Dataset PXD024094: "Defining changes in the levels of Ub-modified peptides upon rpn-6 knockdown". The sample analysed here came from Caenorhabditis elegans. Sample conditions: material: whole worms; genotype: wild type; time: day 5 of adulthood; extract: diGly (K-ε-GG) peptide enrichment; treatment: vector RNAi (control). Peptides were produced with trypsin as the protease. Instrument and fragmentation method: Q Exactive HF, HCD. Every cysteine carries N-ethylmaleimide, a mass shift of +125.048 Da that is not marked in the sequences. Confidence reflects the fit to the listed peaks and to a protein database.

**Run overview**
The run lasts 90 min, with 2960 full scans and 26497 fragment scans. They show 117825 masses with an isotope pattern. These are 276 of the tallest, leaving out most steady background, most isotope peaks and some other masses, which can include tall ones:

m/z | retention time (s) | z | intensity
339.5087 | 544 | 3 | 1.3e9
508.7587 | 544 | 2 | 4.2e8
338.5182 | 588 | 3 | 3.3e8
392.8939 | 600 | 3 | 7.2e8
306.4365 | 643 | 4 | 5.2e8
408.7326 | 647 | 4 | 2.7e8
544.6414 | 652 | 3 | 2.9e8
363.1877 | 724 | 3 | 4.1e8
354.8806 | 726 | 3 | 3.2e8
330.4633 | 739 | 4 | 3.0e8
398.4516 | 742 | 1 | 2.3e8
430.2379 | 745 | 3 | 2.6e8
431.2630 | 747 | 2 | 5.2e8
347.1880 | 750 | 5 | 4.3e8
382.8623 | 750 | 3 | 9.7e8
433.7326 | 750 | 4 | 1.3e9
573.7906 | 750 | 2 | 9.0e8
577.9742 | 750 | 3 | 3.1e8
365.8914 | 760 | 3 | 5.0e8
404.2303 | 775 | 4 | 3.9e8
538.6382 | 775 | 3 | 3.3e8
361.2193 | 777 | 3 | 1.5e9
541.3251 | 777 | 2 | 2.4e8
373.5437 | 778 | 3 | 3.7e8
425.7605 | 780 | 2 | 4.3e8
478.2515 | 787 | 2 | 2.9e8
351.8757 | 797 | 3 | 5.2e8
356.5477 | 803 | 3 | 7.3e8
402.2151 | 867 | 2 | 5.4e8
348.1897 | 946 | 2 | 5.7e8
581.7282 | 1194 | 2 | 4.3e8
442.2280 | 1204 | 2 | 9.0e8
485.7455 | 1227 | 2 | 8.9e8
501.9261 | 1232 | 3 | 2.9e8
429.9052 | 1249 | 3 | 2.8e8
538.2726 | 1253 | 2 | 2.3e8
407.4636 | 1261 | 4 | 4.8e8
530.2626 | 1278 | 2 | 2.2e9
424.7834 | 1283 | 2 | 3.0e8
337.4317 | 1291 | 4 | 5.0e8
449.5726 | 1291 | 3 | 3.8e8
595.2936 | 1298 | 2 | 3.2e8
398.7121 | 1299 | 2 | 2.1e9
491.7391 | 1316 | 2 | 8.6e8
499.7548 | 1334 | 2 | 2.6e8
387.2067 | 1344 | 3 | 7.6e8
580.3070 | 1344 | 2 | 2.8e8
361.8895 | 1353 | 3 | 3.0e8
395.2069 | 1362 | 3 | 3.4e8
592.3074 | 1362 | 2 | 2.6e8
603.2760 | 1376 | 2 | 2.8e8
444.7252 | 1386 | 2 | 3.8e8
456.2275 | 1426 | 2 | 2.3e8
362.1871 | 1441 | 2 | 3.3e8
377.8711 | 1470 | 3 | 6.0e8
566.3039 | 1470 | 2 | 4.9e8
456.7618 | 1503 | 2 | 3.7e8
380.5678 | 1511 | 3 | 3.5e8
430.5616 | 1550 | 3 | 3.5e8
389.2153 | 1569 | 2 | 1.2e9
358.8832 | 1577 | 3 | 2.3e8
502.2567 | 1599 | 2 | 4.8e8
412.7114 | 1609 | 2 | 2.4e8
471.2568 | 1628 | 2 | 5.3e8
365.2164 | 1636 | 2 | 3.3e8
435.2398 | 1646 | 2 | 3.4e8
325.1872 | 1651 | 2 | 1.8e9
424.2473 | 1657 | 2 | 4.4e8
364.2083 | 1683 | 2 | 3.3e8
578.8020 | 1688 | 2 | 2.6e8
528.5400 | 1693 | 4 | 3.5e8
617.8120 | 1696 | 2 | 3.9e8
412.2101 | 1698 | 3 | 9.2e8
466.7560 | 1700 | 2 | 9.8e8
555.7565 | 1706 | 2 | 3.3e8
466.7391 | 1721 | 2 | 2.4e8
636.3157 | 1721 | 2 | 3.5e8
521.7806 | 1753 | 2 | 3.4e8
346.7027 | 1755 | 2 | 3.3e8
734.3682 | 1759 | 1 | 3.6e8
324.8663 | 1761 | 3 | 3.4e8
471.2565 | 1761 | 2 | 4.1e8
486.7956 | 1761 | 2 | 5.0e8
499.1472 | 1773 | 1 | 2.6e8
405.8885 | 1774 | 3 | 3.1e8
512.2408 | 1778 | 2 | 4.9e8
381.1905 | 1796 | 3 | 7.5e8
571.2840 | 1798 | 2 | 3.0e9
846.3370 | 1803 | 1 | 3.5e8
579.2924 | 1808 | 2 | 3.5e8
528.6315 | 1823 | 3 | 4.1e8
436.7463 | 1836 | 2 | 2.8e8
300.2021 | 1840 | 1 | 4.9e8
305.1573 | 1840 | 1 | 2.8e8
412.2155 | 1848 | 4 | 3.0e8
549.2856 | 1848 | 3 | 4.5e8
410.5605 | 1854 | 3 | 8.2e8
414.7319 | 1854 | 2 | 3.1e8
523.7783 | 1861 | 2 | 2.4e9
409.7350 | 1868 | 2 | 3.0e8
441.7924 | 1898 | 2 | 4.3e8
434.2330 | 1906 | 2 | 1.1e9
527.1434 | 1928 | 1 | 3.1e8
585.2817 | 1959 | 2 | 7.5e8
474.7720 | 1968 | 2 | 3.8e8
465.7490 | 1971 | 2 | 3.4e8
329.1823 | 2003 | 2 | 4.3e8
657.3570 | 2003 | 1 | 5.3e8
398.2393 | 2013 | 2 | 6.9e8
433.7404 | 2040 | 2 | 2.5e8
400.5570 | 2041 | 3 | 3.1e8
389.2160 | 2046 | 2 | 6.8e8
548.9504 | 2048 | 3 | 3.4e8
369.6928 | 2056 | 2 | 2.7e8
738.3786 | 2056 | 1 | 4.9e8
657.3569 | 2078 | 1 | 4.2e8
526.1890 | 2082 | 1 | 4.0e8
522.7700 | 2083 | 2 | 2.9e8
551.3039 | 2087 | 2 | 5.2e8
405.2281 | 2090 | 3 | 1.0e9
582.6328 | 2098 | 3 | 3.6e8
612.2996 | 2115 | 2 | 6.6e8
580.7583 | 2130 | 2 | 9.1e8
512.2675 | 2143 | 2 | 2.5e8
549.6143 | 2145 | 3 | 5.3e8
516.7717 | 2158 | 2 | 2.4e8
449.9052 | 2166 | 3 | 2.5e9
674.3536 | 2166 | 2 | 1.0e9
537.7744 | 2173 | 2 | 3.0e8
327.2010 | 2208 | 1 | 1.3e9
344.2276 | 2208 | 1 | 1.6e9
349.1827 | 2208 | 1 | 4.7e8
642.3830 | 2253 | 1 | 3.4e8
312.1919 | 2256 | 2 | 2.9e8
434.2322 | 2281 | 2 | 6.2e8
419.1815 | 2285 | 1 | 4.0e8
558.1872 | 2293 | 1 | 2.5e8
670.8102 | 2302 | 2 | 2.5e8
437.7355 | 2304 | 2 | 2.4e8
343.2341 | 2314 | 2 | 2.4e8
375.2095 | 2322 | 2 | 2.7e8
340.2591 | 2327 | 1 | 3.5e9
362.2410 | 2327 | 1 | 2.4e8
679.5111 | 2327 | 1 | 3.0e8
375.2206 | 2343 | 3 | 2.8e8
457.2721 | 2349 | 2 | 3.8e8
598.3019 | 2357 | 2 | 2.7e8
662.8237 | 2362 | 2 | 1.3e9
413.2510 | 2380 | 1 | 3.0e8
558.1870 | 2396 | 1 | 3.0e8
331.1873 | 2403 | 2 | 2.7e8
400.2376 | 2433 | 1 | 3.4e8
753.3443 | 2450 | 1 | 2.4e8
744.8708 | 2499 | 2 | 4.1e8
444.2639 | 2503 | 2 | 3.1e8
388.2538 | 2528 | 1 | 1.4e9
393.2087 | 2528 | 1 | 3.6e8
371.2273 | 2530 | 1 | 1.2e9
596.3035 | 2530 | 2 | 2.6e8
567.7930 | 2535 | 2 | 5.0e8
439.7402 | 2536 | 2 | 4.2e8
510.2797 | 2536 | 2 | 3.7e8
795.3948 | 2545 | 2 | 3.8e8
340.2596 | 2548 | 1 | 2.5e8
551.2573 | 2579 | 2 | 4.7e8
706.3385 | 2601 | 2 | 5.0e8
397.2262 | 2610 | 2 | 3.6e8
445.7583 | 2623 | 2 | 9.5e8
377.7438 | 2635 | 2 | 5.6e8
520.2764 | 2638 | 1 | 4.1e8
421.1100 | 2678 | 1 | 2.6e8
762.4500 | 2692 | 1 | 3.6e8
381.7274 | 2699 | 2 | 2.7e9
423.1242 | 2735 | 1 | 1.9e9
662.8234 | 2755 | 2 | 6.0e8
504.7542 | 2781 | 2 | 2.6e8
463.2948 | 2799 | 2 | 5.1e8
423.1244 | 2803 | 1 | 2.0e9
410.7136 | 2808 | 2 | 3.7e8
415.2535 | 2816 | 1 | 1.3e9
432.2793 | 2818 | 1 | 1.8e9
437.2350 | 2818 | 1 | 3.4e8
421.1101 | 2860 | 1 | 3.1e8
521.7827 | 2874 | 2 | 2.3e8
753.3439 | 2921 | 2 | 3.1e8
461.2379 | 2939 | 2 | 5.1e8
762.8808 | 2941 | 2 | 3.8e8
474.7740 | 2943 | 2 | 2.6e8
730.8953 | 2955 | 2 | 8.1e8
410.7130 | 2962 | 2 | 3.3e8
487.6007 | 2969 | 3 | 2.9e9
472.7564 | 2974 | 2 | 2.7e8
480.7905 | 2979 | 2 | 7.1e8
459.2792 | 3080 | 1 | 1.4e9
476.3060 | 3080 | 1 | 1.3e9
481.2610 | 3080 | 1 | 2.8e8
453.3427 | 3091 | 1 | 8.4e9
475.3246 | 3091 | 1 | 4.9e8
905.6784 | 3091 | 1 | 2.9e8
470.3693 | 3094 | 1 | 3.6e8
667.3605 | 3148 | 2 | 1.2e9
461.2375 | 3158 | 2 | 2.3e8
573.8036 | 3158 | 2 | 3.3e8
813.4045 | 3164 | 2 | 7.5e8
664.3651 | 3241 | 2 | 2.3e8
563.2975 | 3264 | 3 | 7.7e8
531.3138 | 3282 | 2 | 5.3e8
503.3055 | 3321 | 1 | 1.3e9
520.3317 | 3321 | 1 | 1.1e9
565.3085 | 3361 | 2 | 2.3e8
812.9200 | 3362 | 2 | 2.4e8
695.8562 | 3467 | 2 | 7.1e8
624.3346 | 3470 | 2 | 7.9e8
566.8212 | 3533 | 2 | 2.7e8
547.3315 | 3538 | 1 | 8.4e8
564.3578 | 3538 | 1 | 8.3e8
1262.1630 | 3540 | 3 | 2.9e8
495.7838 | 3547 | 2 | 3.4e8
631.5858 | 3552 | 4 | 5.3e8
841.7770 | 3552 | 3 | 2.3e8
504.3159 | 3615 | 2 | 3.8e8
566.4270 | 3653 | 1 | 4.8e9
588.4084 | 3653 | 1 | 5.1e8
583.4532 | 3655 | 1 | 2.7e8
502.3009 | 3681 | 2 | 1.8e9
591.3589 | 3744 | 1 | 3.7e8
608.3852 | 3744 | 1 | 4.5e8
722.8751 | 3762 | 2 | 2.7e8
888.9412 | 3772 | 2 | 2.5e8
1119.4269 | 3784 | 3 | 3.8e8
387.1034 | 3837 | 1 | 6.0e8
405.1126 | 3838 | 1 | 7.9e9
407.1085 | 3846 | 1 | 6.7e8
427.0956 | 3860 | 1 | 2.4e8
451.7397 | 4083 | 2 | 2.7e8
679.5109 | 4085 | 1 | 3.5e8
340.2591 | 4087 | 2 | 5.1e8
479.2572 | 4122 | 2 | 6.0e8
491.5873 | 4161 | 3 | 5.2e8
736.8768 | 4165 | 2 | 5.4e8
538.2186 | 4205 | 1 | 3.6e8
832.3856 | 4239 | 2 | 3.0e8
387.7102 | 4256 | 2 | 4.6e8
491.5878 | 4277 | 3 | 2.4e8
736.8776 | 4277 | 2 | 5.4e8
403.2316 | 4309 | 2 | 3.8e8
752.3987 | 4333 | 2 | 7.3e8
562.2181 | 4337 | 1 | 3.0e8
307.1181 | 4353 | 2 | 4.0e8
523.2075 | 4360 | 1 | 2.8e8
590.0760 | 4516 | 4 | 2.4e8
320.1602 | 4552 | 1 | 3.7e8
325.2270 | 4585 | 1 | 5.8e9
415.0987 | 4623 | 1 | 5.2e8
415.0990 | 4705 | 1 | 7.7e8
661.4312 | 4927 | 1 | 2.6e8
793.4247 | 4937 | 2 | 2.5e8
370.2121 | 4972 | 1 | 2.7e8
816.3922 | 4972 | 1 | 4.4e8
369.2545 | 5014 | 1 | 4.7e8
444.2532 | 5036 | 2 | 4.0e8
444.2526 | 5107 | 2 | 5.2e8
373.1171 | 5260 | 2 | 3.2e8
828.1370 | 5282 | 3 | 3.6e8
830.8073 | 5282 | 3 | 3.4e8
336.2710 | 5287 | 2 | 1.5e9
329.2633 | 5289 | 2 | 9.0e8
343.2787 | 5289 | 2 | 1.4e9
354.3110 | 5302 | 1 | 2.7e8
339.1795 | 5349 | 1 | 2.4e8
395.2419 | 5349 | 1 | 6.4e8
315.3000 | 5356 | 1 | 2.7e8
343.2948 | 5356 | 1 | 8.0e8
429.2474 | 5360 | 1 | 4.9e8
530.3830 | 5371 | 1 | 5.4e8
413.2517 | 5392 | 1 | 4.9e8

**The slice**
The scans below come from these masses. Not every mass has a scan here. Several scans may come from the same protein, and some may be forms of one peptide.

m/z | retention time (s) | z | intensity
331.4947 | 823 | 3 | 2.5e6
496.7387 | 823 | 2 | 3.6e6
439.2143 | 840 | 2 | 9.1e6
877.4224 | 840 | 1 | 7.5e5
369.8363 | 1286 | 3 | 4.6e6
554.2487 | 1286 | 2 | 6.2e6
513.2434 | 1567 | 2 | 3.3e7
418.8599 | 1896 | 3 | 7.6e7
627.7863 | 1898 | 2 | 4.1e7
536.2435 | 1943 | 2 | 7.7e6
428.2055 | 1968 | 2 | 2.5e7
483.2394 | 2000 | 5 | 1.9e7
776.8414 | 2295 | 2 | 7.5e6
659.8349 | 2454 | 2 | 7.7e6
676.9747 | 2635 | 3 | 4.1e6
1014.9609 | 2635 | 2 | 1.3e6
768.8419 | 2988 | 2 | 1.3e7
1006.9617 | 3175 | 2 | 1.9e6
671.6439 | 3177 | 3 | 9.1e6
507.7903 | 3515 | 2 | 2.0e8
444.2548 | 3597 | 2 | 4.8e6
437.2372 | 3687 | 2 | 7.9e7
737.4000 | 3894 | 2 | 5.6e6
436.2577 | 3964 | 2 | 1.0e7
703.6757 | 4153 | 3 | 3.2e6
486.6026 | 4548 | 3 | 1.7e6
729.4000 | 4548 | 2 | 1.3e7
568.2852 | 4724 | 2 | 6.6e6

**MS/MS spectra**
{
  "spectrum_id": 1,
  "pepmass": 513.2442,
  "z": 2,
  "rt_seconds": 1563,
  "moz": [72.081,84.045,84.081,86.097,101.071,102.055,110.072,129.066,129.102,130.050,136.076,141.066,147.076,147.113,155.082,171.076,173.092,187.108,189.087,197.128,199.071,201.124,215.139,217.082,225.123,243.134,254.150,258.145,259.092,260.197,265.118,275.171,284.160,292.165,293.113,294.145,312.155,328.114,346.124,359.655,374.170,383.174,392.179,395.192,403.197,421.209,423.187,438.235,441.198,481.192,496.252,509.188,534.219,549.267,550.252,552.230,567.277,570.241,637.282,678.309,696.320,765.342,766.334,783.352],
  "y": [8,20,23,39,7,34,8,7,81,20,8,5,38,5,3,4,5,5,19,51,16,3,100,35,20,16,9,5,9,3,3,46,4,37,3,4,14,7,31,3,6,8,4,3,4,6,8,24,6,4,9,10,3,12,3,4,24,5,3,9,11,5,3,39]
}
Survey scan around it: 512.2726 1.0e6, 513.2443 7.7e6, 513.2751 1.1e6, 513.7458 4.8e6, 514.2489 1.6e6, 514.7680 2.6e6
Peptide: ELSEEYKQ
Estimated probability: 99%
Ions assigned: imm. E-H2O = 84.045, imm. K-NH3 = 84.081, imm. L/I = 86.097, imm. Q = 101.071, a1 = 102.055, y1-H2O = 129.066, y1-NH3 = 130.050, imm. Y = 136.076, y1 = 147.076, int(SE-CO) = 189.087, int(SE-H2O) = 199.071, int(LS) = 201.124, a2 = 215.139, int(SE) = 217.082, b2-H2O = 225.123, b2 = 243.134, y2-NH3 = 258.145, int(EE) = 259.092, int(EY-CO) = 265.118, y2 = 275.171, int(YK) = 292.165, int(EY) = 293.113, b3-H2O = 312.155, int(SEE-H2O) = 328.114, int(SEE) = 346.124, y6-H2O^2 = 383.174, y6^2 = 392.179, y3-NH3 = 421.209, y3 = 438.235, b4-H2O = 441.198, int(SEEY) = 509.188, y4-H2O = 549.267, y4-NH3 = 550.252, y4 = 567.277, b5-H2O = 570.241, y5-H2O = 678.309, y5 = 696.320, y6-H2O = 765.342, y6 = 783.352

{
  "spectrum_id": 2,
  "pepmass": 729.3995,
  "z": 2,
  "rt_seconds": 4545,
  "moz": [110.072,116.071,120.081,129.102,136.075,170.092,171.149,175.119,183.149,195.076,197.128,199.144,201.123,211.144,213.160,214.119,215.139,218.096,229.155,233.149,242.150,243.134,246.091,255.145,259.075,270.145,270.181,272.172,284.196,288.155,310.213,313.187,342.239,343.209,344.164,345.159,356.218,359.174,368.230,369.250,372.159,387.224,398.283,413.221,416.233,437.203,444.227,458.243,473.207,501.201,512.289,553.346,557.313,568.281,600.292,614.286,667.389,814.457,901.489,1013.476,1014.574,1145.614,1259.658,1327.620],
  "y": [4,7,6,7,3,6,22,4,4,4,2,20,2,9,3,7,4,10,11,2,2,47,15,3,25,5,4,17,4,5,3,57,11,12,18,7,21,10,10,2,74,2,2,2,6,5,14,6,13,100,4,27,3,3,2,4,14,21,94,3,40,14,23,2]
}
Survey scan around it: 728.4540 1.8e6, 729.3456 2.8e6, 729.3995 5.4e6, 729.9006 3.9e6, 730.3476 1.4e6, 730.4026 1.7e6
Peptide: VVNMISFNPIAPR
Estimated probability: 99%
Ions assigned: imm. F = 120.081, a2 = 171.149, y1 = 175.119, int(PI-CO) = 183.149, b2 = 199.144, int(IS) = 201.123, int(PI) = 211.144, int(VN) = 214.119, int(NM-CO) = 218.096, int(NM) = 246.091, y2-NH3 = 255.145, y2 = 272.172, b3 = 313.187, y3 = 343.209, int(VNM) = 345.159, int(NMI) = 359.174, a4 = 416.233, b4 = 444.227, int(VNMI) = 458.243, y5 = 553.346, b5 = 557.313, y6 = 667.389, y7 = 814.457, y8 = 901.489, y9 = 1014.574, y10 = 1145.614, y11 = 1259.658

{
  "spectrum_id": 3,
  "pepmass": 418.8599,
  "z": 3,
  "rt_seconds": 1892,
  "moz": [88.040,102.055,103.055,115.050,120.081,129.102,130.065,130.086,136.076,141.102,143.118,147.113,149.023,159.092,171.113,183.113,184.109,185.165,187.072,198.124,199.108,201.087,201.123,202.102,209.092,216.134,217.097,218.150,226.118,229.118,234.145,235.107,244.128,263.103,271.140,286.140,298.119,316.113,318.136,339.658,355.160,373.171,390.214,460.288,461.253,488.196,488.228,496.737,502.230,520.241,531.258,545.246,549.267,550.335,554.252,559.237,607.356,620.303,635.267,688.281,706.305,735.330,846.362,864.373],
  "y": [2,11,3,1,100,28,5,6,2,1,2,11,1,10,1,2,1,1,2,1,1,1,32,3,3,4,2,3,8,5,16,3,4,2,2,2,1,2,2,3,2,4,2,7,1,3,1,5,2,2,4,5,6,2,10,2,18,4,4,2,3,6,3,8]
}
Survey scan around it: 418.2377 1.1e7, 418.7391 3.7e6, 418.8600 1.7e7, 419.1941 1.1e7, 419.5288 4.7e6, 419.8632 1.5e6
Peptide: FDKEDAEWSK
Estimated probability: 99%
Ions assigned: imm. D = 88.040, imm. E = 102.055, imm. F = 120.081, y1-H2O = 129.102, y1-NH3 = 130.086, y1 = 147.113, imm. W = 159.092, int(DA) = 187.072, int(AE) = 201.087, y3-NH3^2 = 202.102, y2-H2O = 216.134, y2 = 234.145, a2 = 235.107, int(DK) = 244.128, b2 = 263.103, int(EDA) = 316.113, b5^2 = 318.136, int(DKE-H2O) = 355.160, int(DKE) = 373.171, int(DKED) = 488.196, y8-NH3^2 = 488.228, y8^2 = 496.737, b4-H2O = 502.230, b4 = 520.241, y4-H2O = 531.258, y9-H2O^2 = 545.246, y4 = 549.267, y9^2 = 554.252, y5 = 620.303, b5 = 635.267, b6 = 706.305, y6 = 735.330, y7-H2O = 846.362, y7 = 864.373

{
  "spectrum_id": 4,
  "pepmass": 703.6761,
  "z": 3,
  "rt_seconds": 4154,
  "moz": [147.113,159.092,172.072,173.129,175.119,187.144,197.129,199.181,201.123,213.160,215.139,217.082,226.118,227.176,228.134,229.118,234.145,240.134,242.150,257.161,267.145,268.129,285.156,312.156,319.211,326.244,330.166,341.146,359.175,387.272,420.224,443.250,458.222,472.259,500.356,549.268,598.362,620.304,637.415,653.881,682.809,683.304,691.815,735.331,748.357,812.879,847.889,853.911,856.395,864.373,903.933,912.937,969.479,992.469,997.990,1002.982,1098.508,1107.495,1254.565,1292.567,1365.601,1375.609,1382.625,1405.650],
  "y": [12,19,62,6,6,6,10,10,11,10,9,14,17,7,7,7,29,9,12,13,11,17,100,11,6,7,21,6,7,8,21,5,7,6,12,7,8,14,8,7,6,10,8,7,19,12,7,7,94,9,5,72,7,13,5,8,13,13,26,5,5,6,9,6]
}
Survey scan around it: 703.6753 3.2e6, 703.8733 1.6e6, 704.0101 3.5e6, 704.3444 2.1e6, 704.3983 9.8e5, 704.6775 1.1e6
Compared with scan 3, the neutral mass is about 854.45 Da heavier. Shared peaks include scan 3's y1, y2, y4, y5, y6 and y7.
Peptide: NGLISELQFDKEDAEWSK
Estimated probability: 99%
Ions assigned: y1 = 147.113, imm. W = 159.092, b2 = 172.072, int(IS-CO) = 173.129, int(LI-CO) = 199.181, int(IS) = 201.123, int(SE) = 217.082, int(LI) = 227.176, y2 = 234.145, int(LQ) = 242.150, a3 = 257.161, b3-H2O = 267.145, b3-NH3 = 268.129, b3 = 285.156, int(ISE-H2O) = 312.156, int(ISE) = 330.166, y3 = 420.224, int(LISE) = 443.250, int(SELQ) = 458.222, y4 = 549.268, y5 = 620.304, y11-H2O^2 = 682.809, y11-NH3^2 = 683.304, y11^2 = 691.815, y6 = 735.331, y12^2 = 748.357, y13^2 = 812.879, y14-NH3^2 = 847.889, y14^2 = 856.395, y7 = 864.373, y15-H2O^2 = 903.933, y15^2 = 912.937, y16^2 = 969.479, y8 = 992.469, y17^2 = 997.990, y9 = 1107.495, y10 = 1254.565, y11-NH3 = 1365.601, y11 = 1382.625

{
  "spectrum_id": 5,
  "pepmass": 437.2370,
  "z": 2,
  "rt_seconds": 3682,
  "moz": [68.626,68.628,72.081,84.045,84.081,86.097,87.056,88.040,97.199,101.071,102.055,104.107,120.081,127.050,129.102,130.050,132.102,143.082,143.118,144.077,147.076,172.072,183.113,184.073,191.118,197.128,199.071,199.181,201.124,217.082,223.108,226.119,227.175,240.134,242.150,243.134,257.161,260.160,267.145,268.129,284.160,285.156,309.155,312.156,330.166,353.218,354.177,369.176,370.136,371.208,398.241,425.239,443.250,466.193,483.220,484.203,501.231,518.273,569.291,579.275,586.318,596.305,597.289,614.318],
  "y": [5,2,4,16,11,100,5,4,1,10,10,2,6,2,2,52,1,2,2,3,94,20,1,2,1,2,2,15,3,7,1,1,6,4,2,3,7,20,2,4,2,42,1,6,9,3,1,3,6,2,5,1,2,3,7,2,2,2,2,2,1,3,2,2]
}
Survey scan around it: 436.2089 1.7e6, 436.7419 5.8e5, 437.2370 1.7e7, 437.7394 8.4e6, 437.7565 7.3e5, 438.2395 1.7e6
Peptide: NGLISELQ
Estimated probability: 50%
Also possible: NGLISEIQ - 50%
Ions assigned for the first candidate: imm. E-H2O = 84.045, imm. L/I = 86.097, a1 = 87.056, imm. Q = 101.071, imm. E = 102.055, y1-NH3 = 130.050, a2 = 144.077, y1 = 147.076, b2 = 172.072, int(IS-H2O) = 183.113, int(SE-H2O) = 199.071, int(LI-CO) = 199.181, int(IS) = 201.124, int(SE) = 217.082, int(LI) = 227.175, y2-H2O = 242.150, y2-NH3 = 243.134, a3 = 257.161, y2 = 260.160, b3-H2O = 267.145, b3-NH3 = 268.129, b3 = 285.156, int(ISE-H2O) = 312.156, int(ISE) = 330.166, b4 = 398.241, int(LISE) = 443.250, a6 = 586.318, b6-H2O = 596.305, b6-NH3 = 597.289, b6 = 614.318

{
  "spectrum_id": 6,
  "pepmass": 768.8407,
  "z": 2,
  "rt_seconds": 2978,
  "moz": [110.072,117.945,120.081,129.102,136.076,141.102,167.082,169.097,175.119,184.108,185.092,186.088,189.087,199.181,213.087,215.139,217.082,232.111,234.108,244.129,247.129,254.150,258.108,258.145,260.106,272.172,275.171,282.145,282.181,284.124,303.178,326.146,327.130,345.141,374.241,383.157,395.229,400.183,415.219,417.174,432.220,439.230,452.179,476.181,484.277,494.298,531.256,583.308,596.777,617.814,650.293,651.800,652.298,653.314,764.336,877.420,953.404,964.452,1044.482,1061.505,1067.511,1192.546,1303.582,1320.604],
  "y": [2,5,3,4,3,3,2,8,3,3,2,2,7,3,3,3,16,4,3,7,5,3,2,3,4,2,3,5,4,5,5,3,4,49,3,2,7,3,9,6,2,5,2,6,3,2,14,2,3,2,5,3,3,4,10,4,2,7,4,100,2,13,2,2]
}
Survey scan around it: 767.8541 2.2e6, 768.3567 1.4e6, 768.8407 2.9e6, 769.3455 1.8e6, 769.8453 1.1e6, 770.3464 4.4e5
Peptide: SEQMPSLNSMEQR
Estimated probability: 99%
Ions assigned: int(PS-H2O) = 167.082, y1 = 175.119, int(PS) = 185.092, a2 = 189.087, b2 = 217.082, int(QM-CO) = 232.111, int(EQ) = 258.108, int(QM) = 260.106, y2 = 303.178, b3-H2O = 327.130, b3 = 345.141, y3 = 432.220, b4 = 476.181, y9^2 = 531.256, y10^2 = 596.777, y5 = 650.293, y11-H2O^2 = 651.800, y11-NH3^2 = 652.298, y6 = 764.336, y7 = 877.420, y8 = 964.452, y9-NH3 = 1044.482, y9 = 1061.505, y10 = 1192.546, y11-NH3 = 1303.582, y11 = 1320.604

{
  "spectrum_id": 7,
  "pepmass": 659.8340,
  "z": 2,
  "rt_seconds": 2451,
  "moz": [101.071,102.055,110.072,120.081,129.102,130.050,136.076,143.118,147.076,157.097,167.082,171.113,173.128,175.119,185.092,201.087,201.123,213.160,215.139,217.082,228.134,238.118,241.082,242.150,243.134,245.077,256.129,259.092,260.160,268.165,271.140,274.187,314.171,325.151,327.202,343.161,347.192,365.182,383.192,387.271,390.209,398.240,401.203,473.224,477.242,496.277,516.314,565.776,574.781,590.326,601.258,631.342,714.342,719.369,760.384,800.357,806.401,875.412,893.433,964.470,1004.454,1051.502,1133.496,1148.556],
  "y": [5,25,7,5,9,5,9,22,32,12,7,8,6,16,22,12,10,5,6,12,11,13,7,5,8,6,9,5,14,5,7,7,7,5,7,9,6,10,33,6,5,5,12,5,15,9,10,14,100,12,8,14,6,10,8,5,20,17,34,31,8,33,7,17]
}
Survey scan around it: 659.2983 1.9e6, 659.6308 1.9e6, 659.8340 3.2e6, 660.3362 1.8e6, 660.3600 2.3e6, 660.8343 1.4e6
Peptide: GLPSASSELSQSR
Estimated probability: 99%
Ions assigned: imm. Q = 101.071, imm. E = 102.055, a2 = 143.118, int(PS-CO) = 157.097, int(PS-H2O) = 167.082, b2 = 171.113, int(LS-CO) = 173.128, y1 = 175.119, int(PS) = 185.092, int(LS) = 201.123, int(EL-CO) = 215.139, int(SE) = 217.082, int(PSA-H2O) = 238.118, int(EL) = 243.134, int(PSA) = 256.129, b3 = 268.165, int(PSAS) = 343.161, y3 = 390.209, y4 = 477.242, y11-H2O^2 = 565.776, y11^2 = 574.781, y5 = 590.326, y6 = 719.369, y7 = 806.401, y8 = 893.433, y9 = 964.470, y10 = 1051.502, y11 = 1148.556

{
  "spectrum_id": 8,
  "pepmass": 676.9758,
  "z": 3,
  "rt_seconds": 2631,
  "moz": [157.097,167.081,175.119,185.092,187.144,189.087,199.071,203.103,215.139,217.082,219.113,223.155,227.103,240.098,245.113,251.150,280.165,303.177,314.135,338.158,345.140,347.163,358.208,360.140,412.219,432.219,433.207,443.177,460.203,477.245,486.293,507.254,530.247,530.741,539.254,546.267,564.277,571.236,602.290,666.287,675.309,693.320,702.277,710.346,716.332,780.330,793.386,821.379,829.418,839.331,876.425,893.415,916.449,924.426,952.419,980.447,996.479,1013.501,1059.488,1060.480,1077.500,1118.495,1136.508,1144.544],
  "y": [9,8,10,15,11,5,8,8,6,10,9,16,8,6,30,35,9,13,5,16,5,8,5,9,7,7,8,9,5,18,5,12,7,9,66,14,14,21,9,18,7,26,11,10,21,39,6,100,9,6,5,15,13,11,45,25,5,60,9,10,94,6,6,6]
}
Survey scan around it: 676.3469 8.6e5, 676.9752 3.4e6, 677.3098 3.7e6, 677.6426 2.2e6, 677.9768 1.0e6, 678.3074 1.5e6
Against scan 6, the neutral mass is about 492.24 Da heavier. Recurring here: that scan's y1, y2 and y3.
Peptide: HLPESEQMPSLNSM[+15.9949]EQR
Estimated probability: 99%
Ions assigned: int(PS-CO) = 157.097, int(PS-H2O) = 167.081, y1 = 175.119, int(PS) = 185.092, int(ES-CO) = 189.087, int(ES-H2O) = 199.071, int(ES) = 217.082, a2 = 223.155, int(PE) = 227.103, b2 = 251.150, y2 = 303.177, int(PES) = 314.135, b6-H2O^2 = 338.158, int(SEQ) = 345.140, b6^2 = 347.163, int(PSLN) = 412.219, y3 = 432.219, int(PESE) = 443.177, b4 = 477.245, y9-CH4SO^2 = 507.254, y9-H2O^2 = 530.247, y9-NH3^2 = 530.741, y9^2 = 539.254, b5-H2O = 546.267, b5 = 564.277, int(PESEQ) = 571.236, y5-CH4SO = 602.290, y5 = 666.287, b6-H2O = 675.309, b6 = 693.320, int(PESEQM) = 702.277, y6-CH4SO = 716.332, y6 = 780.330, a7 = 793.386, b7 = 821.379, y7-CH4SO = 829.418, y7 = 893.415, y8-CH4SO = 916.449, a8 = 924.426, b8 = 952.419, y8 = 980.447, y9-CH4SO = 1013.501, y9-H2O = 1059.488, y9-NH3 = 1060.480, y9 = 1077.500, b10-H2O = 1118.495, b10 = 1136.508, y10-CH4SO = 1144.544

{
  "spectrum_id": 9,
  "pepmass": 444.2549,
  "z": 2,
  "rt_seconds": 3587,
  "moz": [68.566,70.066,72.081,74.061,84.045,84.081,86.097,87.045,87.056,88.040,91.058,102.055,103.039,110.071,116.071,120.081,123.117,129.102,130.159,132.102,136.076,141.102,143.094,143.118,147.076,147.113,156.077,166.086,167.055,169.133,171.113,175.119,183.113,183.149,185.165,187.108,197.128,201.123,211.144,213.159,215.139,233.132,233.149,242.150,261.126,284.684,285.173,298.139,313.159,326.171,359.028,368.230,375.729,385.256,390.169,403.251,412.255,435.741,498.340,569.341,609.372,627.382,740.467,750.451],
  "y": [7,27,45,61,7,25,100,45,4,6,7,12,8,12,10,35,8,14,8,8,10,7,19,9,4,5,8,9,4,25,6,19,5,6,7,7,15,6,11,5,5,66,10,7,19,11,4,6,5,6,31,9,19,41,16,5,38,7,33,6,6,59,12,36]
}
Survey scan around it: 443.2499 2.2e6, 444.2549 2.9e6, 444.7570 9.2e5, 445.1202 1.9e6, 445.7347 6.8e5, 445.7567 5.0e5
Peptide: M[+15.9949]LELPLR
Estimated probability: 99%
Ions assigned: imm. P = 70.066, imm. E-H2O = 84.045, imm. L/I = 86.097, imm. E = 102.055, y1 = 175.119, b2-CH4SO = 197.128, a2 = 233.132, b2 = 261.126, b3-CH4SO = 326.171, y3-NH3 = 368.230, y3 = 385.256, b3 = 390.169, precursor-CH4SO^2 = 412.255, precursor-NH3^2 = 435.741, y4 = 498.340, y5-H2O = 609.372, y5 = 627.382, y6 = 740.467

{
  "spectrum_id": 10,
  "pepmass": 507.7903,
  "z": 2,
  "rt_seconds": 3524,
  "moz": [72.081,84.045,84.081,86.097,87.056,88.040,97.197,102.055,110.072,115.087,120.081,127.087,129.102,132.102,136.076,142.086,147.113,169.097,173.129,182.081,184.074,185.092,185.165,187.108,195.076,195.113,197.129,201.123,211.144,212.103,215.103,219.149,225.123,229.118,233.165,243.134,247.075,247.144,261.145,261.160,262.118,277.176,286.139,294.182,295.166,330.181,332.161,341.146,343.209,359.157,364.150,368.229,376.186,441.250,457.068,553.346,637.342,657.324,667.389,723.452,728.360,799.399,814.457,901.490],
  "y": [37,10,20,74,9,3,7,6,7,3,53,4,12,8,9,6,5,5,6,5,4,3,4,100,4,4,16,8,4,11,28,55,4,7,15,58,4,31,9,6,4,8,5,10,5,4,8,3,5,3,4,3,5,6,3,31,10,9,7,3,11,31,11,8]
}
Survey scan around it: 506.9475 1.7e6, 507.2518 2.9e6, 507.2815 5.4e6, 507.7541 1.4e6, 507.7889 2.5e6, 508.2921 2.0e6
Against scan 2, this peptide measures about 443.22 Da lighter. The peaks in common include that scan's y3, y5, y6, y7 and y8.
Peptide: ISFNPIAPR
Estimated probability: 75%
Ions assigned: imm. L/I = 86.097, imm. N = 87.056, imm. F = 120.081, a2 = 173.129, b2 = 201.123, y5^2 = 277.176, b3-H2O = 330.181, y3 = 343.209, y5 = 553.346, y6 = 667.389, y7 = 814.457, y8 = 901.490

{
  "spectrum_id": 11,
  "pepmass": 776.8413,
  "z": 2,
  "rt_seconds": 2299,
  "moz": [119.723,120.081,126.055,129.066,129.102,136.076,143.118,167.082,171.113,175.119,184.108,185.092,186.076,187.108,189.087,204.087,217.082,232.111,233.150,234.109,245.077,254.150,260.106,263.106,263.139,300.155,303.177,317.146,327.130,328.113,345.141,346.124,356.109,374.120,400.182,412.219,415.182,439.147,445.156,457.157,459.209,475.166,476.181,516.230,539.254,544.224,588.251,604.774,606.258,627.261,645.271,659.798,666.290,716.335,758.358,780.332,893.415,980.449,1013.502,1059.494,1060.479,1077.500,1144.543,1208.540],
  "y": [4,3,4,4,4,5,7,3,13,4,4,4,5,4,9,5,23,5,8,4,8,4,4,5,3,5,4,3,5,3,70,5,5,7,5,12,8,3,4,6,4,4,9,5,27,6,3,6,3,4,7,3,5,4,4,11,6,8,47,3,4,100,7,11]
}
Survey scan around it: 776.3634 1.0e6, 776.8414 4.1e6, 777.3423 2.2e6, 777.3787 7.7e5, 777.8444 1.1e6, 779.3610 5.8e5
Compared with scan 6, this peptide measures about 16.00 Da heavier. Recurring here: scan 6's b2, b3, b4, y1 and y2. Moved by the same mass: that scan's y5 to 666.290, y6 to 780.332, y7 to 893.415, y8 to 980.449, y9 to 1077.500.
Peptide: SEQMPSLNSM[+15.9949]EQR
Estimated probability: 99%
Ions assigned: int(PS-H2O) = 167.082, y1 = 175.119, int(PS) = 185.092, a2 = 189.087, b2 = 217.082, int(QM-CO) = 232.111, int(QM) = 260.106, y2 = 303.177, a3 = 317.146, b3-H2O = 327.130, b3-NH3 = 328.113, b3 = 345.141, int(PSLN) = 412.219, b4 = 476.181, y9^2 = 539.254, y10^2 = 604.774, y11-H2O^2 = 659.798, y5 = 666.290, y6-CH4SO = 716.335, y6 = 780.332, y7 = 893.415, y8 = 980.449, y9-CH4SO = 1013.502, y9-H2O = 1059.494, y9-NH3 = 1060.479, y9 = 1077.500, y10-CH4SO = 1144.543, y10 = 1208.540

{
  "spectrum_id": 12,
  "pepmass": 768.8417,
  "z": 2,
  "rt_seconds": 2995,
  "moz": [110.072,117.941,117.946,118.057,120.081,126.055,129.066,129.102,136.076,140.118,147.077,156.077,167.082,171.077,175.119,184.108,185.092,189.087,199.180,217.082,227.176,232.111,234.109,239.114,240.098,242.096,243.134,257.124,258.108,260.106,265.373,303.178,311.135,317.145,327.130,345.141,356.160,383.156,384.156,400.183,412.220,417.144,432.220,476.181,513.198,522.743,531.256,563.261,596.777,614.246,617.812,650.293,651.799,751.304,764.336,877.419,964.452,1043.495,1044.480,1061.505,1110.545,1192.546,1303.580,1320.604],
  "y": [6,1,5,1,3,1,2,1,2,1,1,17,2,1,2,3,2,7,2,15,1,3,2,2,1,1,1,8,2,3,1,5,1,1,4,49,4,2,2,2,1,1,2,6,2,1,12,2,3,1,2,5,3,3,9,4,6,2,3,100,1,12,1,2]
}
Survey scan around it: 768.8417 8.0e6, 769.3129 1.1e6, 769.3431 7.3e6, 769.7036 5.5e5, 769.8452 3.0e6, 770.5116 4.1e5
The same precursor as scan 6 and at about the same time. Recurring here: scan 6's y6, y7, y8, y9, y9^2, y10, y10^2 and y11.
Peptide: SEQMPSLNSMEQR
Estimated probability: 99%
Ions assigned: int(PS-H2O) = 167.082, y1 = 175.119, int(PS) = 185.092, a2 = 189.087, b2 = 217.082, int(QM-CO) = 232.111, int(EQ-H2O) = 240.098, int(EQ) = 258.108, int(QM) = 260.106, y2 = 303.178, a3 = 317.145, b3-H2O = 327.130, b3 = 345.141, int(PSLN) = 412.220, y3 = 432.220, b4 = 476.181, y9-NH3^2 = 522.743, y9^2 = 531.256, y4 = 563.261, y10^2 = 596.777, y5 = 650.293, y11-H2O^2 = 651.799, y6 = 764.336, y7 = 877.419, y8 = 964.452, y9-H2O = 1043.495, y9-NH3 = 1044.480, y9 = 1061.505, y10 = 1192.546, y11-NH3 = 1303.580, y11 = 1320.604

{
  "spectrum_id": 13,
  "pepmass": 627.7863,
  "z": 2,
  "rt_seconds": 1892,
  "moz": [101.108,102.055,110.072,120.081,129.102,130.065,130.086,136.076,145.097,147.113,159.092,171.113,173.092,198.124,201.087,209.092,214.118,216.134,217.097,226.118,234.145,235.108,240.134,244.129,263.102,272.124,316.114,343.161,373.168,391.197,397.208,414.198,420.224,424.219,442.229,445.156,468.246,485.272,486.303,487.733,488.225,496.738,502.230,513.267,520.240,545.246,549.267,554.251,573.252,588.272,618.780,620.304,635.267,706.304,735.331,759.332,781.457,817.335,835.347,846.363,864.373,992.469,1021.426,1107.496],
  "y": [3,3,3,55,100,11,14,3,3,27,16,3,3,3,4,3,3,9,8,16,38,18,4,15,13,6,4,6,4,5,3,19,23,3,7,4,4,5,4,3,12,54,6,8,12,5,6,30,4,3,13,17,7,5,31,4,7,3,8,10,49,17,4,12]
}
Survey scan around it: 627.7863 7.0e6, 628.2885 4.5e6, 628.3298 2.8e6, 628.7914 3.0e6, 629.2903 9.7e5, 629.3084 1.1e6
Same neutral mass as scan 3, in a different charge state and at about the same time. The peaks in common include that scan's y1, y2, y4, y5, y6, y7, y8^2 and y9^2.
Peptide: FDKEDAEWSK
Estimated probability: 99%
Ions assigned: imm. K = 101.108, imm. E = 102.055, imm. F = 120.081, y1-H2O = 129.102, y1-NH3 = 130.086, y1 = 147.113, imm. W = 159.092, int(AE-CO) = 173.092, int(AE) = 201.087, y2-H2O = 216.134, y2 = 234.145, a2 = 235.108, int(DK) = 244.129, b2 = 263.102, int(EDA) = 316.114, b3 = 391.197, y3 = 420.224, int(EDAE) = 445.156, y8-H2O^2 = 487.733, y8-NH3^2 = 488.225, y8^2 = 496.738, b4-H2O = 502.230, b4 = 520.240, y9-H2O^2 = 545.246, y4 = 549.267, y9^2 = 554.251, precursor-H2O^2 = 618.780, y5 = 620.304, b5 = 635.267, b6 = 706.304, y6 = 735.331, b7-H2O = 817.335, b7 = 835.347, y7-H2O = 846.363, y7 = 864.373, y8 = 992.469, b8 = 1021.426, y9 = 1107.496

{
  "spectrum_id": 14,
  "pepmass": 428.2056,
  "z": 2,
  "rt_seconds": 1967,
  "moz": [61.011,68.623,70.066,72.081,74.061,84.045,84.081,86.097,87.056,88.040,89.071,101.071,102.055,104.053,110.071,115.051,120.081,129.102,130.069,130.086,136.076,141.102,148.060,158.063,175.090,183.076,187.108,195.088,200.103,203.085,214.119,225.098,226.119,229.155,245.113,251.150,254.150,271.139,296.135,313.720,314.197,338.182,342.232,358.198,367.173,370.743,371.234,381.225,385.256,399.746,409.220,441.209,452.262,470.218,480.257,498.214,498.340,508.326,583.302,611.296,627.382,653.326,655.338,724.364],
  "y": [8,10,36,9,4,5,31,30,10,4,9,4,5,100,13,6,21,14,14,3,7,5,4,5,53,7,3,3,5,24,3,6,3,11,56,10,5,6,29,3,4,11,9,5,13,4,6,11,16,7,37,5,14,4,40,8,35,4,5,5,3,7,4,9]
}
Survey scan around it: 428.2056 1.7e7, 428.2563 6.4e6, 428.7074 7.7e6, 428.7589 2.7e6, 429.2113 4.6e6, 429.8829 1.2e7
Peptide: MAASHLPE
Estimated probability: 95%
Ions assigned: imm. P = 70.066, imm. E-H2O = 84.045, imm. L/I = 86.097, imm. E = 102.055, imm. M = 104.053, imm. H = 110.071, y1 = 148.060, a2 = 175.090, b2 = 203.085, int(SH) = 225.098, y2 = 245.113, int(HL) = 251.150, int(ASH) = 296.135, int(SHL) = 338.182, y3 = 358.198, int(AASH) = 367.173, int(ASHL) = 409.220, a5 = 470.218, b5 = 498.214, a6 = 583.302, b6 = 611.296, y6 = 653.326, y7 = 724.364

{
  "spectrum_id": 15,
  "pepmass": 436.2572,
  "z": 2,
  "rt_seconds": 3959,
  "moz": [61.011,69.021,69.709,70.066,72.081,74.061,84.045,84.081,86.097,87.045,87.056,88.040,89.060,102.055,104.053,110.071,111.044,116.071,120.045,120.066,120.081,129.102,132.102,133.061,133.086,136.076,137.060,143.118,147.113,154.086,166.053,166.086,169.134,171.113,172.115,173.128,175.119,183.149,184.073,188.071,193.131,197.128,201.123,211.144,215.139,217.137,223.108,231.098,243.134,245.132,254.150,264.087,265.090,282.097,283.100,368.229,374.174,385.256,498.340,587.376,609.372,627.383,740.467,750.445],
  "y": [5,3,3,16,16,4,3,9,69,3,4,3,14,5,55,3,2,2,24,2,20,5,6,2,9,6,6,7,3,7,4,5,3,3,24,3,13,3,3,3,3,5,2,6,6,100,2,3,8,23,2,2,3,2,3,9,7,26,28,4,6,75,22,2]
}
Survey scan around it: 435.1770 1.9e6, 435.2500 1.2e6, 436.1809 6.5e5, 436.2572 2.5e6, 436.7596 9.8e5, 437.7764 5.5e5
Relative to scan 9, the neutral mass is about 16.00 Da lighter. Shared peaks include that scan's y1, y3, y4, y5 and y6. Shifted by that mass: that scan's b2 to 245.132, b3 to 374.174.
Peptide: MLELPLR
Estimated probability: 98%
Ions assigned: imm. P = 70.066, imm. E-H2O = 84.045, imm. L/I = 86.097, imm. E = 102.055, imm. M = 104.053, y1 = 175.119, int(LP-CO) = 183.149, int(LP) = 211.144, int(LE-CO) = 215.139, a2 = 217.137, int(LE) = 243.134, b2 = 245.132, y3-NH3 = 368.229, b3 = 374.174, y3 = 385.256, y4 = 498.340, y5-H2O = 609.372, y5 = 627.383, y6 = 740.467

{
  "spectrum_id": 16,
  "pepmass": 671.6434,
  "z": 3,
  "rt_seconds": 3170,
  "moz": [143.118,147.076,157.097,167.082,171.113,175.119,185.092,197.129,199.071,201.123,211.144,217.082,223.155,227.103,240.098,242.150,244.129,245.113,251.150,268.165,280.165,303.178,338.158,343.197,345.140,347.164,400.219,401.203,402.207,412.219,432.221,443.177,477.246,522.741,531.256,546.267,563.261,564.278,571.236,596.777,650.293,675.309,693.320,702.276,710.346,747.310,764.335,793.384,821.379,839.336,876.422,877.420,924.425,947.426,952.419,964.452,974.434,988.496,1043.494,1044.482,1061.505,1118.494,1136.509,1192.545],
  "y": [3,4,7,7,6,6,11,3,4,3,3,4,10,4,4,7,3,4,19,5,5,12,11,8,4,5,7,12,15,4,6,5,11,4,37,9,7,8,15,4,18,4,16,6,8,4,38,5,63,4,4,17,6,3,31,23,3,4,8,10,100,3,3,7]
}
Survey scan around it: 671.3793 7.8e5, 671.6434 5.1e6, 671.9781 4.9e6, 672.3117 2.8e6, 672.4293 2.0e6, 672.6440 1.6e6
Compared with scan 8, this peptide measures about 16.00 Da lighter. Shared peaks include that scan's b6, b6^2, b7, b8, b10, y1, y2 and y3. Shifted by that mass: that scan's y5 to 650.293, y6 to 764.335, y7 to 877.420, y8 to 964.452, y9 to 1061.505.
Peptide: HLPESEQMPSLNSMEQR
Estimated probability: 99%
Ions assigned: int(PS-CO) = 157.097, int(PS-H2O) = 167.082, y1 = 175.119, int(PS) = 185.092, int(ES-H2O) = 199.071, int(SL) = 201.123, int(LP) = 211.144, int(ES) = 217.082, a2 = 223.155, int(PE) = 227.103, b2 = 251.150, y2 = 303.178, b6-H2O^2 = 338.158, int(SEQ) = 345.140, b6^2 = 347.164, int(PSLN) = 412.219, y3 = 432.221, int(PESE) = 443.177, b4 = 477.246, y9-NH3^2 = 522.741, y9^2 = 531.256, b5-H2O = 546.267, y4 = 563.261, b5 = 564.278, int(PESEQ) = 571.236, y10^2 = 596.777, y5 = 650.293, b6-H2O = 675.309, b6 = 693.320, int(PESEQM) = 702.276, y6-NH3 = 747.310, y6 = 764.335, a7 = 793.384, b7 = 821.379, y7 = 877.420, a8 = 924.425, y8-NH3 = 947.426, b8 = 952.419, y8 = 964.452, y9-H2O = 1043.494, y9-NH3 = 1044.482, y9 = 1061.505, b10-H2O = 1118.494, b10 = 1136.509, y10 = 1192.545

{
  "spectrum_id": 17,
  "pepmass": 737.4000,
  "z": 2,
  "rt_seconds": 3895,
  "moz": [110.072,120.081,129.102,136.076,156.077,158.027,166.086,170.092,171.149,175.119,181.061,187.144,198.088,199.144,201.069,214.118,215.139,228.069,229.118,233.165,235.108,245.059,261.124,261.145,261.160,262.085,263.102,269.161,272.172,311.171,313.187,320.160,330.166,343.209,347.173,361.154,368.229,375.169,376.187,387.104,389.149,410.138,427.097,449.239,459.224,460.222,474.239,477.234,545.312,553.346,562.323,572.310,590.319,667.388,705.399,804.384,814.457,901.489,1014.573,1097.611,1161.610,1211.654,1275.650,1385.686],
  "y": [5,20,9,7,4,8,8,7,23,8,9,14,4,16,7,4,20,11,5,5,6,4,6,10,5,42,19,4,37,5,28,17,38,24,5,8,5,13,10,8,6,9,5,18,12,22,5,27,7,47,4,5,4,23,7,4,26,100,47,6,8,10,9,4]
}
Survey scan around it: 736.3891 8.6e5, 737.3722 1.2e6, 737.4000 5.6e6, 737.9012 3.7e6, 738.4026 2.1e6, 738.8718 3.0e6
Compared with scan 2, the neutral mass is about 16.00 Da heavier. The peaks in common include that scan's y1, y2, y3, y5, y6, y7, y8 and y9. Shifted by that mass: scan 2's b4 to 460.222, y10 to 1161.610, y11 to 1275.650.
Peptide: VVNM[+15.9949]ISFNPIAPR
Estimated probability: 99%
Ions assigned: imm. F = 120.081, a2 = 171.149, y1 = 175.119, b2 = 199.144, int(VN) = 214.118, int(SF) = 235.108, int(M[+15.9949]I) = 261.124, int(NM[+15.9949]) = 262.085, y2 = 272.172, b3 = 313.187, y3 = 343.209, int(VNM[+15.9949]) = 361.154, int(NM[+15.9949]I) = 375.169, b4 = 460.222, int(VNM[+15.9949]I) = 474.239, y5 = 553.346, y6 = 667.388, precursor-CH4SO^2 = 705.399, y7 = 814.457, y8 = 901.489, y9 = 1014.573, y10-CH4SO = 1097.611, y10 = 1161.610, y11-CH4SO = 1211.654, y11 = 1275.650

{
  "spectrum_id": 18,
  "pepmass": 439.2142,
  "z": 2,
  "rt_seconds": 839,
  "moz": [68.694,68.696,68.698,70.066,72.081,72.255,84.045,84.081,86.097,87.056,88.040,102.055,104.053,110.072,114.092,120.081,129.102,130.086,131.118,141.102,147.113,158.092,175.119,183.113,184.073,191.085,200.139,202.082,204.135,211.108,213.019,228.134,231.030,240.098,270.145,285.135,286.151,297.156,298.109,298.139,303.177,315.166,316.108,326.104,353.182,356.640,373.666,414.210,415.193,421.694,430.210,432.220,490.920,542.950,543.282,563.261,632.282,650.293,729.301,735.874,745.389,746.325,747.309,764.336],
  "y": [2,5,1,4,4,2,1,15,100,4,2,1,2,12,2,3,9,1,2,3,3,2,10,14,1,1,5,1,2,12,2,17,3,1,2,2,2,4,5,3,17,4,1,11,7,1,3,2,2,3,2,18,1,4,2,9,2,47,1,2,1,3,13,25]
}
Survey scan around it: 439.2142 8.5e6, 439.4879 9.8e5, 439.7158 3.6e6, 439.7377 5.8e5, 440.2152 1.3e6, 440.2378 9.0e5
Compared with scan 6, this peptide measures about 659.25 Da lighter. The peaks in common include that scan's y1, y2, y3, y5 and y6.
Peptide: LNSMEQR
Estimated probability: 99%
Ions assigned: imm. E-H2O = 84.045, imm. L/I = 86.097, imm. N = 87.056, imm. E = 102.055, imm. M = 104.053, y1-NH3 = 158.092, y1 = 175.119, int(NS-H2O) = 184.073, a2 = 200.139, int(NS) = 202.082, b2-NH3 = 211.108, b2 = 228.134, y2-NH3 = 286.151, b3-H2O = 297.156, b3-NH3 = 298.139, y2 = 303.177, b3 = 315.166, y6-H2O^2 = 373.666, y3-H2O = 414.210, y3-NH3 = 415.193, precursor-H2O^2 = 430.210, y3 = 432.220, y4 = 563.261, y5-H2O = 632.282, y5 = 650.293, y6-H2O = 746.325, y6-NH3 = 747.309, y6 = 764.336

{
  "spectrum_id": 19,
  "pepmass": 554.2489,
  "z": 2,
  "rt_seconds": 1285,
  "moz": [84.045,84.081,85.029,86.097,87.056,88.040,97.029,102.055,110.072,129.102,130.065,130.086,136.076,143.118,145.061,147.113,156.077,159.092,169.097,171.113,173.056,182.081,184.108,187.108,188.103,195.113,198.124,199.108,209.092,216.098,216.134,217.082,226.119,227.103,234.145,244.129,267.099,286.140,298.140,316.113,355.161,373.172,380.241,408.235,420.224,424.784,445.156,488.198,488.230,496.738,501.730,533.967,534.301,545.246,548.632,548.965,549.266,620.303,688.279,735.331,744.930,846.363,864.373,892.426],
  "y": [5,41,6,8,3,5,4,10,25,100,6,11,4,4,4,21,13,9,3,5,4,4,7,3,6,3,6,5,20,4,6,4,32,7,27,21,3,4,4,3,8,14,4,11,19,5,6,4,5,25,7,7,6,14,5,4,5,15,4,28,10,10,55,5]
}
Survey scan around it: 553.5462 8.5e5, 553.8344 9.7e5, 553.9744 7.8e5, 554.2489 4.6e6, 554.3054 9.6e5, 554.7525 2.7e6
Compared with scan 3, the neutral mass is about 147.07 Da lighter. Shared peaks include scan 3's y1, y2, y4, y5, y6, y7 and y8^2. Shifted by that mass: that scan's b4 to 373.172 (b3 here), b5 to 488.198 (b4 here).
Peptide: DKEDAEWSK
Estimated probability: 90%
Ions assigned: imm. E-H2O = 84.045, imm. K-NH3 = 84.081, a1 = 88.040, imm. E = 102.055, y1-H2O = 129.102, y1-NH3 = 130.086, y1 = 147.113, imm. W = 159.092, a2 = 216.134, b2-H2O = 226.119, b2-NH3 = 227.103, y2 = 234.145, b2 = 244.129, int(EDA) = 316.113, b3-H2O = 355.161, b3 = 373.172, y3 = 420.224, int(EDAE) = 445.156, b4 = 488.198, y8-NH3^2 = 488.230, y8^2 = 496.738, precursor-H2O^2 = 545.246, y4 = 549.266, y5 = 620.303, b6 = 688.279, y6 = 735.331, y7-H2O = 846.363, y7 = 864.373

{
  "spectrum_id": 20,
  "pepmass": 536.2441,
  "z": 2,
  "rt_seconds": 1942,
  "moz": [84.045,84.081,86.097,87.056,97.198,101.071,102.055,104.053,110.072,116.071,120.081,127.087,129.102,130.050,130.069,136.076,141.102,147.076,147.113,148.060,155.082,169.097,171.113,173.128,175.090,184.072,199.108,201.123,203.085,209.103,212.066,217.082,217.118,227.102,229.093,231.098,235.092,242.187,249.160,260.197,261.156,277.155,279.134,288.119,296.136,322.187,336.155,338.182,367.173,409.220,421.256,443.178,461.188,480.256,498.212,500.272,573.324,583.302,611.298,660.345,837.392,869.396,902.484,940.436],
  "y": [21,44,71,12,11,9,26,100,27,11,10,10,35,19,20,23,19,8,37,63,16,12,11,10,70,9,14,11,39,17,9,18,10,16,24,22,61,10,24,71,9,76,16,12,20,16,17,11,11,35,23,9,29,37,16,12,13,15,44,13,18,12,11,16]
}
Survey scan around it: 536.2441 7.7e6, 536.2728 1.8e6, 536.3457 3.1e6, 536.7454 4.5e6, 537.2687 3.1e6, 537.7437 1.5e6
Against scan 14, the neutral mass is about 216.08 Da heavier. Shared peaks include that scan's b2, b5, b6 and y1. Moved by the same mass: scan 14's y2 to 461.188 (y4 here), y6 to 869.396 (y8 here), y7 to 940.436 (y9 here).
Peptide: MAASHLPESE
Estimated probability: 99%
Ions assigned: imm. E-H2O = 84.045, imm. L/I = 86.097, imm. E = 102.055, imm. M = 104.053, imm. H = 110.072, y1-H2O = 130.050, y1 = 148.060, a2 = 175.090, b2 = 203.085, y2-H2O = 217.082, y2 = 235.092, int(ASH) = 296.136, int(SHL) = 338.182, int(AASH) = 367.173, int(ASHL) = 409.220, y4-H2O = 443.178, y4 = 461.188, b5 = 498.212, a6 = 583.302, b6 = 611.298, b8 = 837.392, y8 = 869.396, y9 = 940.436

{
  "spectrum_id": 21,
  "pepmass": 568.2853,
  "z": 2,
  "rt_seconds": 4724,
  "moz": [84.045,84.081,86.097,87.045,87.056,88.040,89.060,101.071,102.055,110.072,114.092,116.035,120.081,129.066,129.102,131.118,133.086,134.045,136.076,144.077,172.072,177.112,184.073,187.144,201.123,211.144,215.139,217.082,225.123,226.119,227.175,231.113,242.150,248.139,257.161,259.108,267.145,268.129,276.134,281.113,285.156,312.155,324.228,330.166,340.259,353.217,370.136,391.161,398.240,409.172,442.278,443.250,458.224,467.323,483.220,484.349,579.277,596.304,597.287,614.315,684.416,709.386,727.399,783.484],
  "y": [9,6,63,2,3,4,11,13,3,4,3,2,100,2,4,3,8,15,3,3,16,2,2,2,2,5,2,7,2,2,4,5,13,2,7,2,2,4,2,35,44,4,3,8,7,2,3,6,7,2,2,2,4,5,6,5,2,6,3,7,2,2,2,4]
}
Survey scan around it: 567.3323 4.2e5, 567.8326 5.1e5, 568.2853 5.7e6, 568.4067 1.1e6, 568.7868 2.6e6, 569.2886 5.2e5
Against scan 4, the neutral mass is about 973.45 Da lighter. Recurring here: that scan's b2 and b3. Shifted by that mass: that scan's y9 to 134.045 (y1 here), y10 to 281.113 (y2 here), y11 to 409.172 (y3 here).
Peptide: NGLISELQFD
Estimated probability: 99%
Ions assigned: imm. E-H2O = 84.045, imm. L/I = 86.097, a1 = 87.056, imm. D = 88.040, imm. Q = 101.071, imm. E = 102.055, y1-H2O = 116.035, imm. F = 120.081, y1 = 134.045, a2 = 144.077, b2 = 172.072, int(IS) = 201.123, int(SE) = 217.082, int(LI) = 227.175, int(LQ) = 242.150, int(QF-CO) = 248.139, a3 = 257.161, b3-H2O = 267.145, b3-NH3 = 268.129, int(QF) = 276.134, y2 = 281.113, b3 = 285.156, int(ISE-H2O) = 312.155, int(ISE) = 330.166, y3-H2O = 391.161, b4 = 398.240, y3 = 409.172, int(LISE) = 443.250, int(SELQ) = 458.224, b6-H2O = 596.304, b6-NH3 = 597.287, b6 = 614.315, b7-H2O = 709.386, b7 = 727.399

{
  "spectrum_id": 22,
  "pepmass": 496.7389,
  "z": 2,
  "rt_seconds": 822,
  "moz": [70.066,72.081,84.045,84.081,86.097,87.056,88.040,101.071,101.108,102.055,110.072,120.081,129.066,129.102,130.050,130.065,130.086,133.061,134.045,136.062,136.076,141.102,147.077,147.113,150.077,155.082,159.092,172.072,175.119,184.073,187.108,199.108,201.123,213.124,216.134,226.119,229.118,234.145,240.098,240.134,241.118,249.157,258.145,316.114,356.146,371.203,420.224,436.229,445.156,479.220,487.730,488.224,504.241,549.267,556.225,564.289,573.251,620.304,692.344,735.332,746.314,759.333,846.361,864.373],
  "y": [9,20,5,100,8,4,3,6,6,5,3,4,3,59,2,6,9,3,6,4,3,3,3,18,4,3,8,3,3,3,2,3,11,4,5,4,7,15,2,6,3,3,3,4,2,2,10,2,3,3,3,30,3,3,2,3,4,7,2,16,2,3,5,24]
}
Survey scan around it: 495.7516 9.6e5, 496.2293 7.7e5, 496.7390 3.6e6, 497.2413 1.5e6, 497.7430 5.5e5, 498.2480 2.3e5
Relative to scan 19, the neutral mass is about 115.02 Da lighter. Recurring here: that scan's y1, y2, y3, y4, y5, y6 and y7. Moved by the same mass: scan 19's b3 to 258.145 (b2 here), b6 to 573.251 (b5 here).
Peptide: KEDAEWSK
Estimated probability: 99%
Ions assigned: imm. E-H2O = 84.045, imm. K-NH3 = 84.081, imm. D = 88.040, a1 = 101.108, imm. E = 102.055, y1-H2O = 129.102, y1-NH3 = 130.086, y1 = 147.113, imm. W = 159.092, y2-H2O = 216.134, y2 = 234.145, b2-H2O = 240.134, b2-NH3 = 241.118, b2 = 258.145, int(EDA) = 316.114, b3-NH3 = 356.146, y3 = 420.224, int(EDAE) = 445.156, precursor-H2O^2 = 487.730, precursor-NH3^2 = 488.224, y4 = 549.267, b5-NH3 = 556.225, b5 = 573.251, y5 = 620.304, y6 = 735.332, b6 = 759.333, b7 = 846.361, y7 = 864.373

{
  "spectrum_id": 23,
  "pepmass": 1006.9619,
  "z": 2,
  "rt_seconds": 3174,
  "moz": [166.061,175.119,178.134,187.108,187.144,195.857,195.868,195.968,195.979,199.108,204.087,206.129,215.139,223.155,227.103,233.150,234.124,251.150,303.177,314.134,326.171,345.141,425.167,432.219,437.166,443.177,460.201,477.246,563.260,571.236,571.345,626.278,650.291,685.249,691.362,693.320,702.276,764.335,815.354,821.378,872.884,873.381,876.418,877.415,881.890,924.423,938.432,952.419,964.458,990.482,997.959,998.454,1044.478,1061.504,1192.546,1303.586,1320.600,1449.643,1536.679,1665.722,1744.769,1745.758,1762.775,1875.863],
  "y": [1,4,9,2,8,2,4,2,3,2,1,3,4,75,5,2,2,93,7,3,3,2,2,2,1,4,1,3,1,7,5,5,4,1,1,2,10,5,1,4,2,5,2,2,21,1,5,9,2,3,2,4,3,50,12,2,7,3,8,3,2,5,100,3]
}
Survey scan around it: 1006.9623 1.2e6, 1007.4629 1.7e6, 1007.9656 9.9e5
Same neutral mass as scan 16, in a different charge state and at about the same time. Shared peaks include that scan's y3, y4, y5, y6, y7, y8, y9 and y10.
Peptide: HLPESEQMPSLNSMEQR
Estimated probability: 99%
Ions assigned: y1 = 175.119, int(PE-CO) = 199.108, a2 = 223.155, int(PE) = 227.103, b2 = 251.150, y2 = 303.177, int(PES) = 314.134, int(SEQ) = 345.141, y3 = 432.219, int(PESE) = 443.177, b4 = 477.246, y4 = 563.260, int(PESEQ) = 571.236, y5 = 650.291, b6 = 693.320, int(PESEQM) = 702.276, y6 = 764.335, b7 = 821.378, y15-H2O^2 = 872.884, y15-NH3^2 = 873.381, y7 = 877.415, y15^2 = 881.890, a8 = 924.423, y16^2 = 938.432, b8 = 952.419, y8 = 964.458, precursor-H2O^2 = 997.959, precursor-NH3^2 = 998.454, y9-NH3 = 1044.478, y9 = 1061.504, y10 = 1192.546, y11-NH3 = 1303.586, y11 = 1320.600, y12 = 1449.643, y13 = 1536.679, y14 = 1665.722, y15-H2O = 1744.769, y15-NH3 = 1745.758, y15 = 1762.775, y16 = 1875.863

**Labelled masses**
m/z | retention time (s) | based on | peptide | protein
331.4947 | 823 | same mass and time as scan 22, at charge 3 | KEDAEWSK | vit-2 (or a close relative)
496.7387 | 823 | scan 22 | KEDAEWSK | vit-2 (or a close relative)
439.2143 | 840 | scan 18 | LNSMEQR | vit-2 (or a close relative)
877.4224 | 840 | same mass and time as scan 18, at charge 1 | LNSMEQR | vit-2 (or a close relative)
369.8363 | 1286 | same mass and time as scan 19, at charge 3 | DKEDAEWSK | vit-2 (or a close relative)
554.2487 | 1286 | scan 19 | DKEDAEWSK | vit-2 (or a close relative)
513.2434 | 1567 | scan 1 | ELSEEYKQ | vit-2 (or a close relative)
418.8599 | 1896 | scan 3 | FDKEDAEWSK | vit-2 (or a close relative)
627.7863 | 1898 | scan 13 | FDKEDAEWSK | vit-2 (or a close relative)
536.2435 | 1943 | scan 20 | MAASHLPESE | vit-2 (or a close relative)
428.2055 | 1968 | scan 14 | MAASHLPE | vit-2 (or a close relative)
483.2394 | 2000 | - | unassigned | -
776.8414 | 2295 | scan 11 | SEQMPSLNSM[+15.9949]EQR | vit-2
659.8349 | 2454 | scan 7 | GLPSASSELSQSR | vit-2
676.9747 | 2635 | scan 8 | HLPESEQMPSLNSM[+15.9949]EQR | vit-2
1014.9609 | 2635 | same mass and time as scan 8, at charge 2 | HLPESEQMPSLNSM[+15.9949]EQR | vit-2
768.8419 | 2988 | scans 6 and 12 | SEQMPSLNSMEQR | vit-2
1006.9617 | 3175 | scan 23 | HLPESEQMPSLNSMEQR | vit-2
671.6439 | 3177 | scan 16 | HLPESEQMPSLNSMEQR | vit-2
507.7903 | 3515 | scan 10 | ISFNPIAPR (uncertain) | vit-2 (or a close relative), if the peptide is right
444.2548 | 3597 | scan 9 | M[+15.9949]LELPLR | vit-2
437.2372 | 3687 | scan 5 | NGLISELQ (I or L uncertain) | vit-2 (or a close relative)
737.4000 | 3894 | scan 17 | VVNM[+15.9949]ISFNPIAPR | vit-2 (or a close relative)
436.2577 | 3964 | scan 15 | MLELPLR | vit-2
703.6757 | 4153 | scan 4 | NGLISELQFDKEDAEWSK | vit-2
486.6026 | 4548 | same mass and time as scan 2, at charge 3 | VVNMISFNPIAPR | vit-2 (or a close relative)
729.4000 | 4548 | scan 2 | VVNMISFNPIAPR | vit-2 (or a close relative)
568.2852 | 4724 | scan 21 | NGLISELQFD | vit-2

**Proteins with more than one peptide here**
- Scans 1, 2, 3, 4, 5, 6, 7, 8, 9, 11, 12, 13, 14, 15, 16, 17, 18, 19, 20, 21, 22 and 23: 15 peptides of Vitellogenin-2 (vit-2, P05690). These scans cover residues 41-53, 77-112, 117-134 and 140-152 of its 1613 residues. 9 of the peptides could also come from a close relative. Scan 10 may belong here too.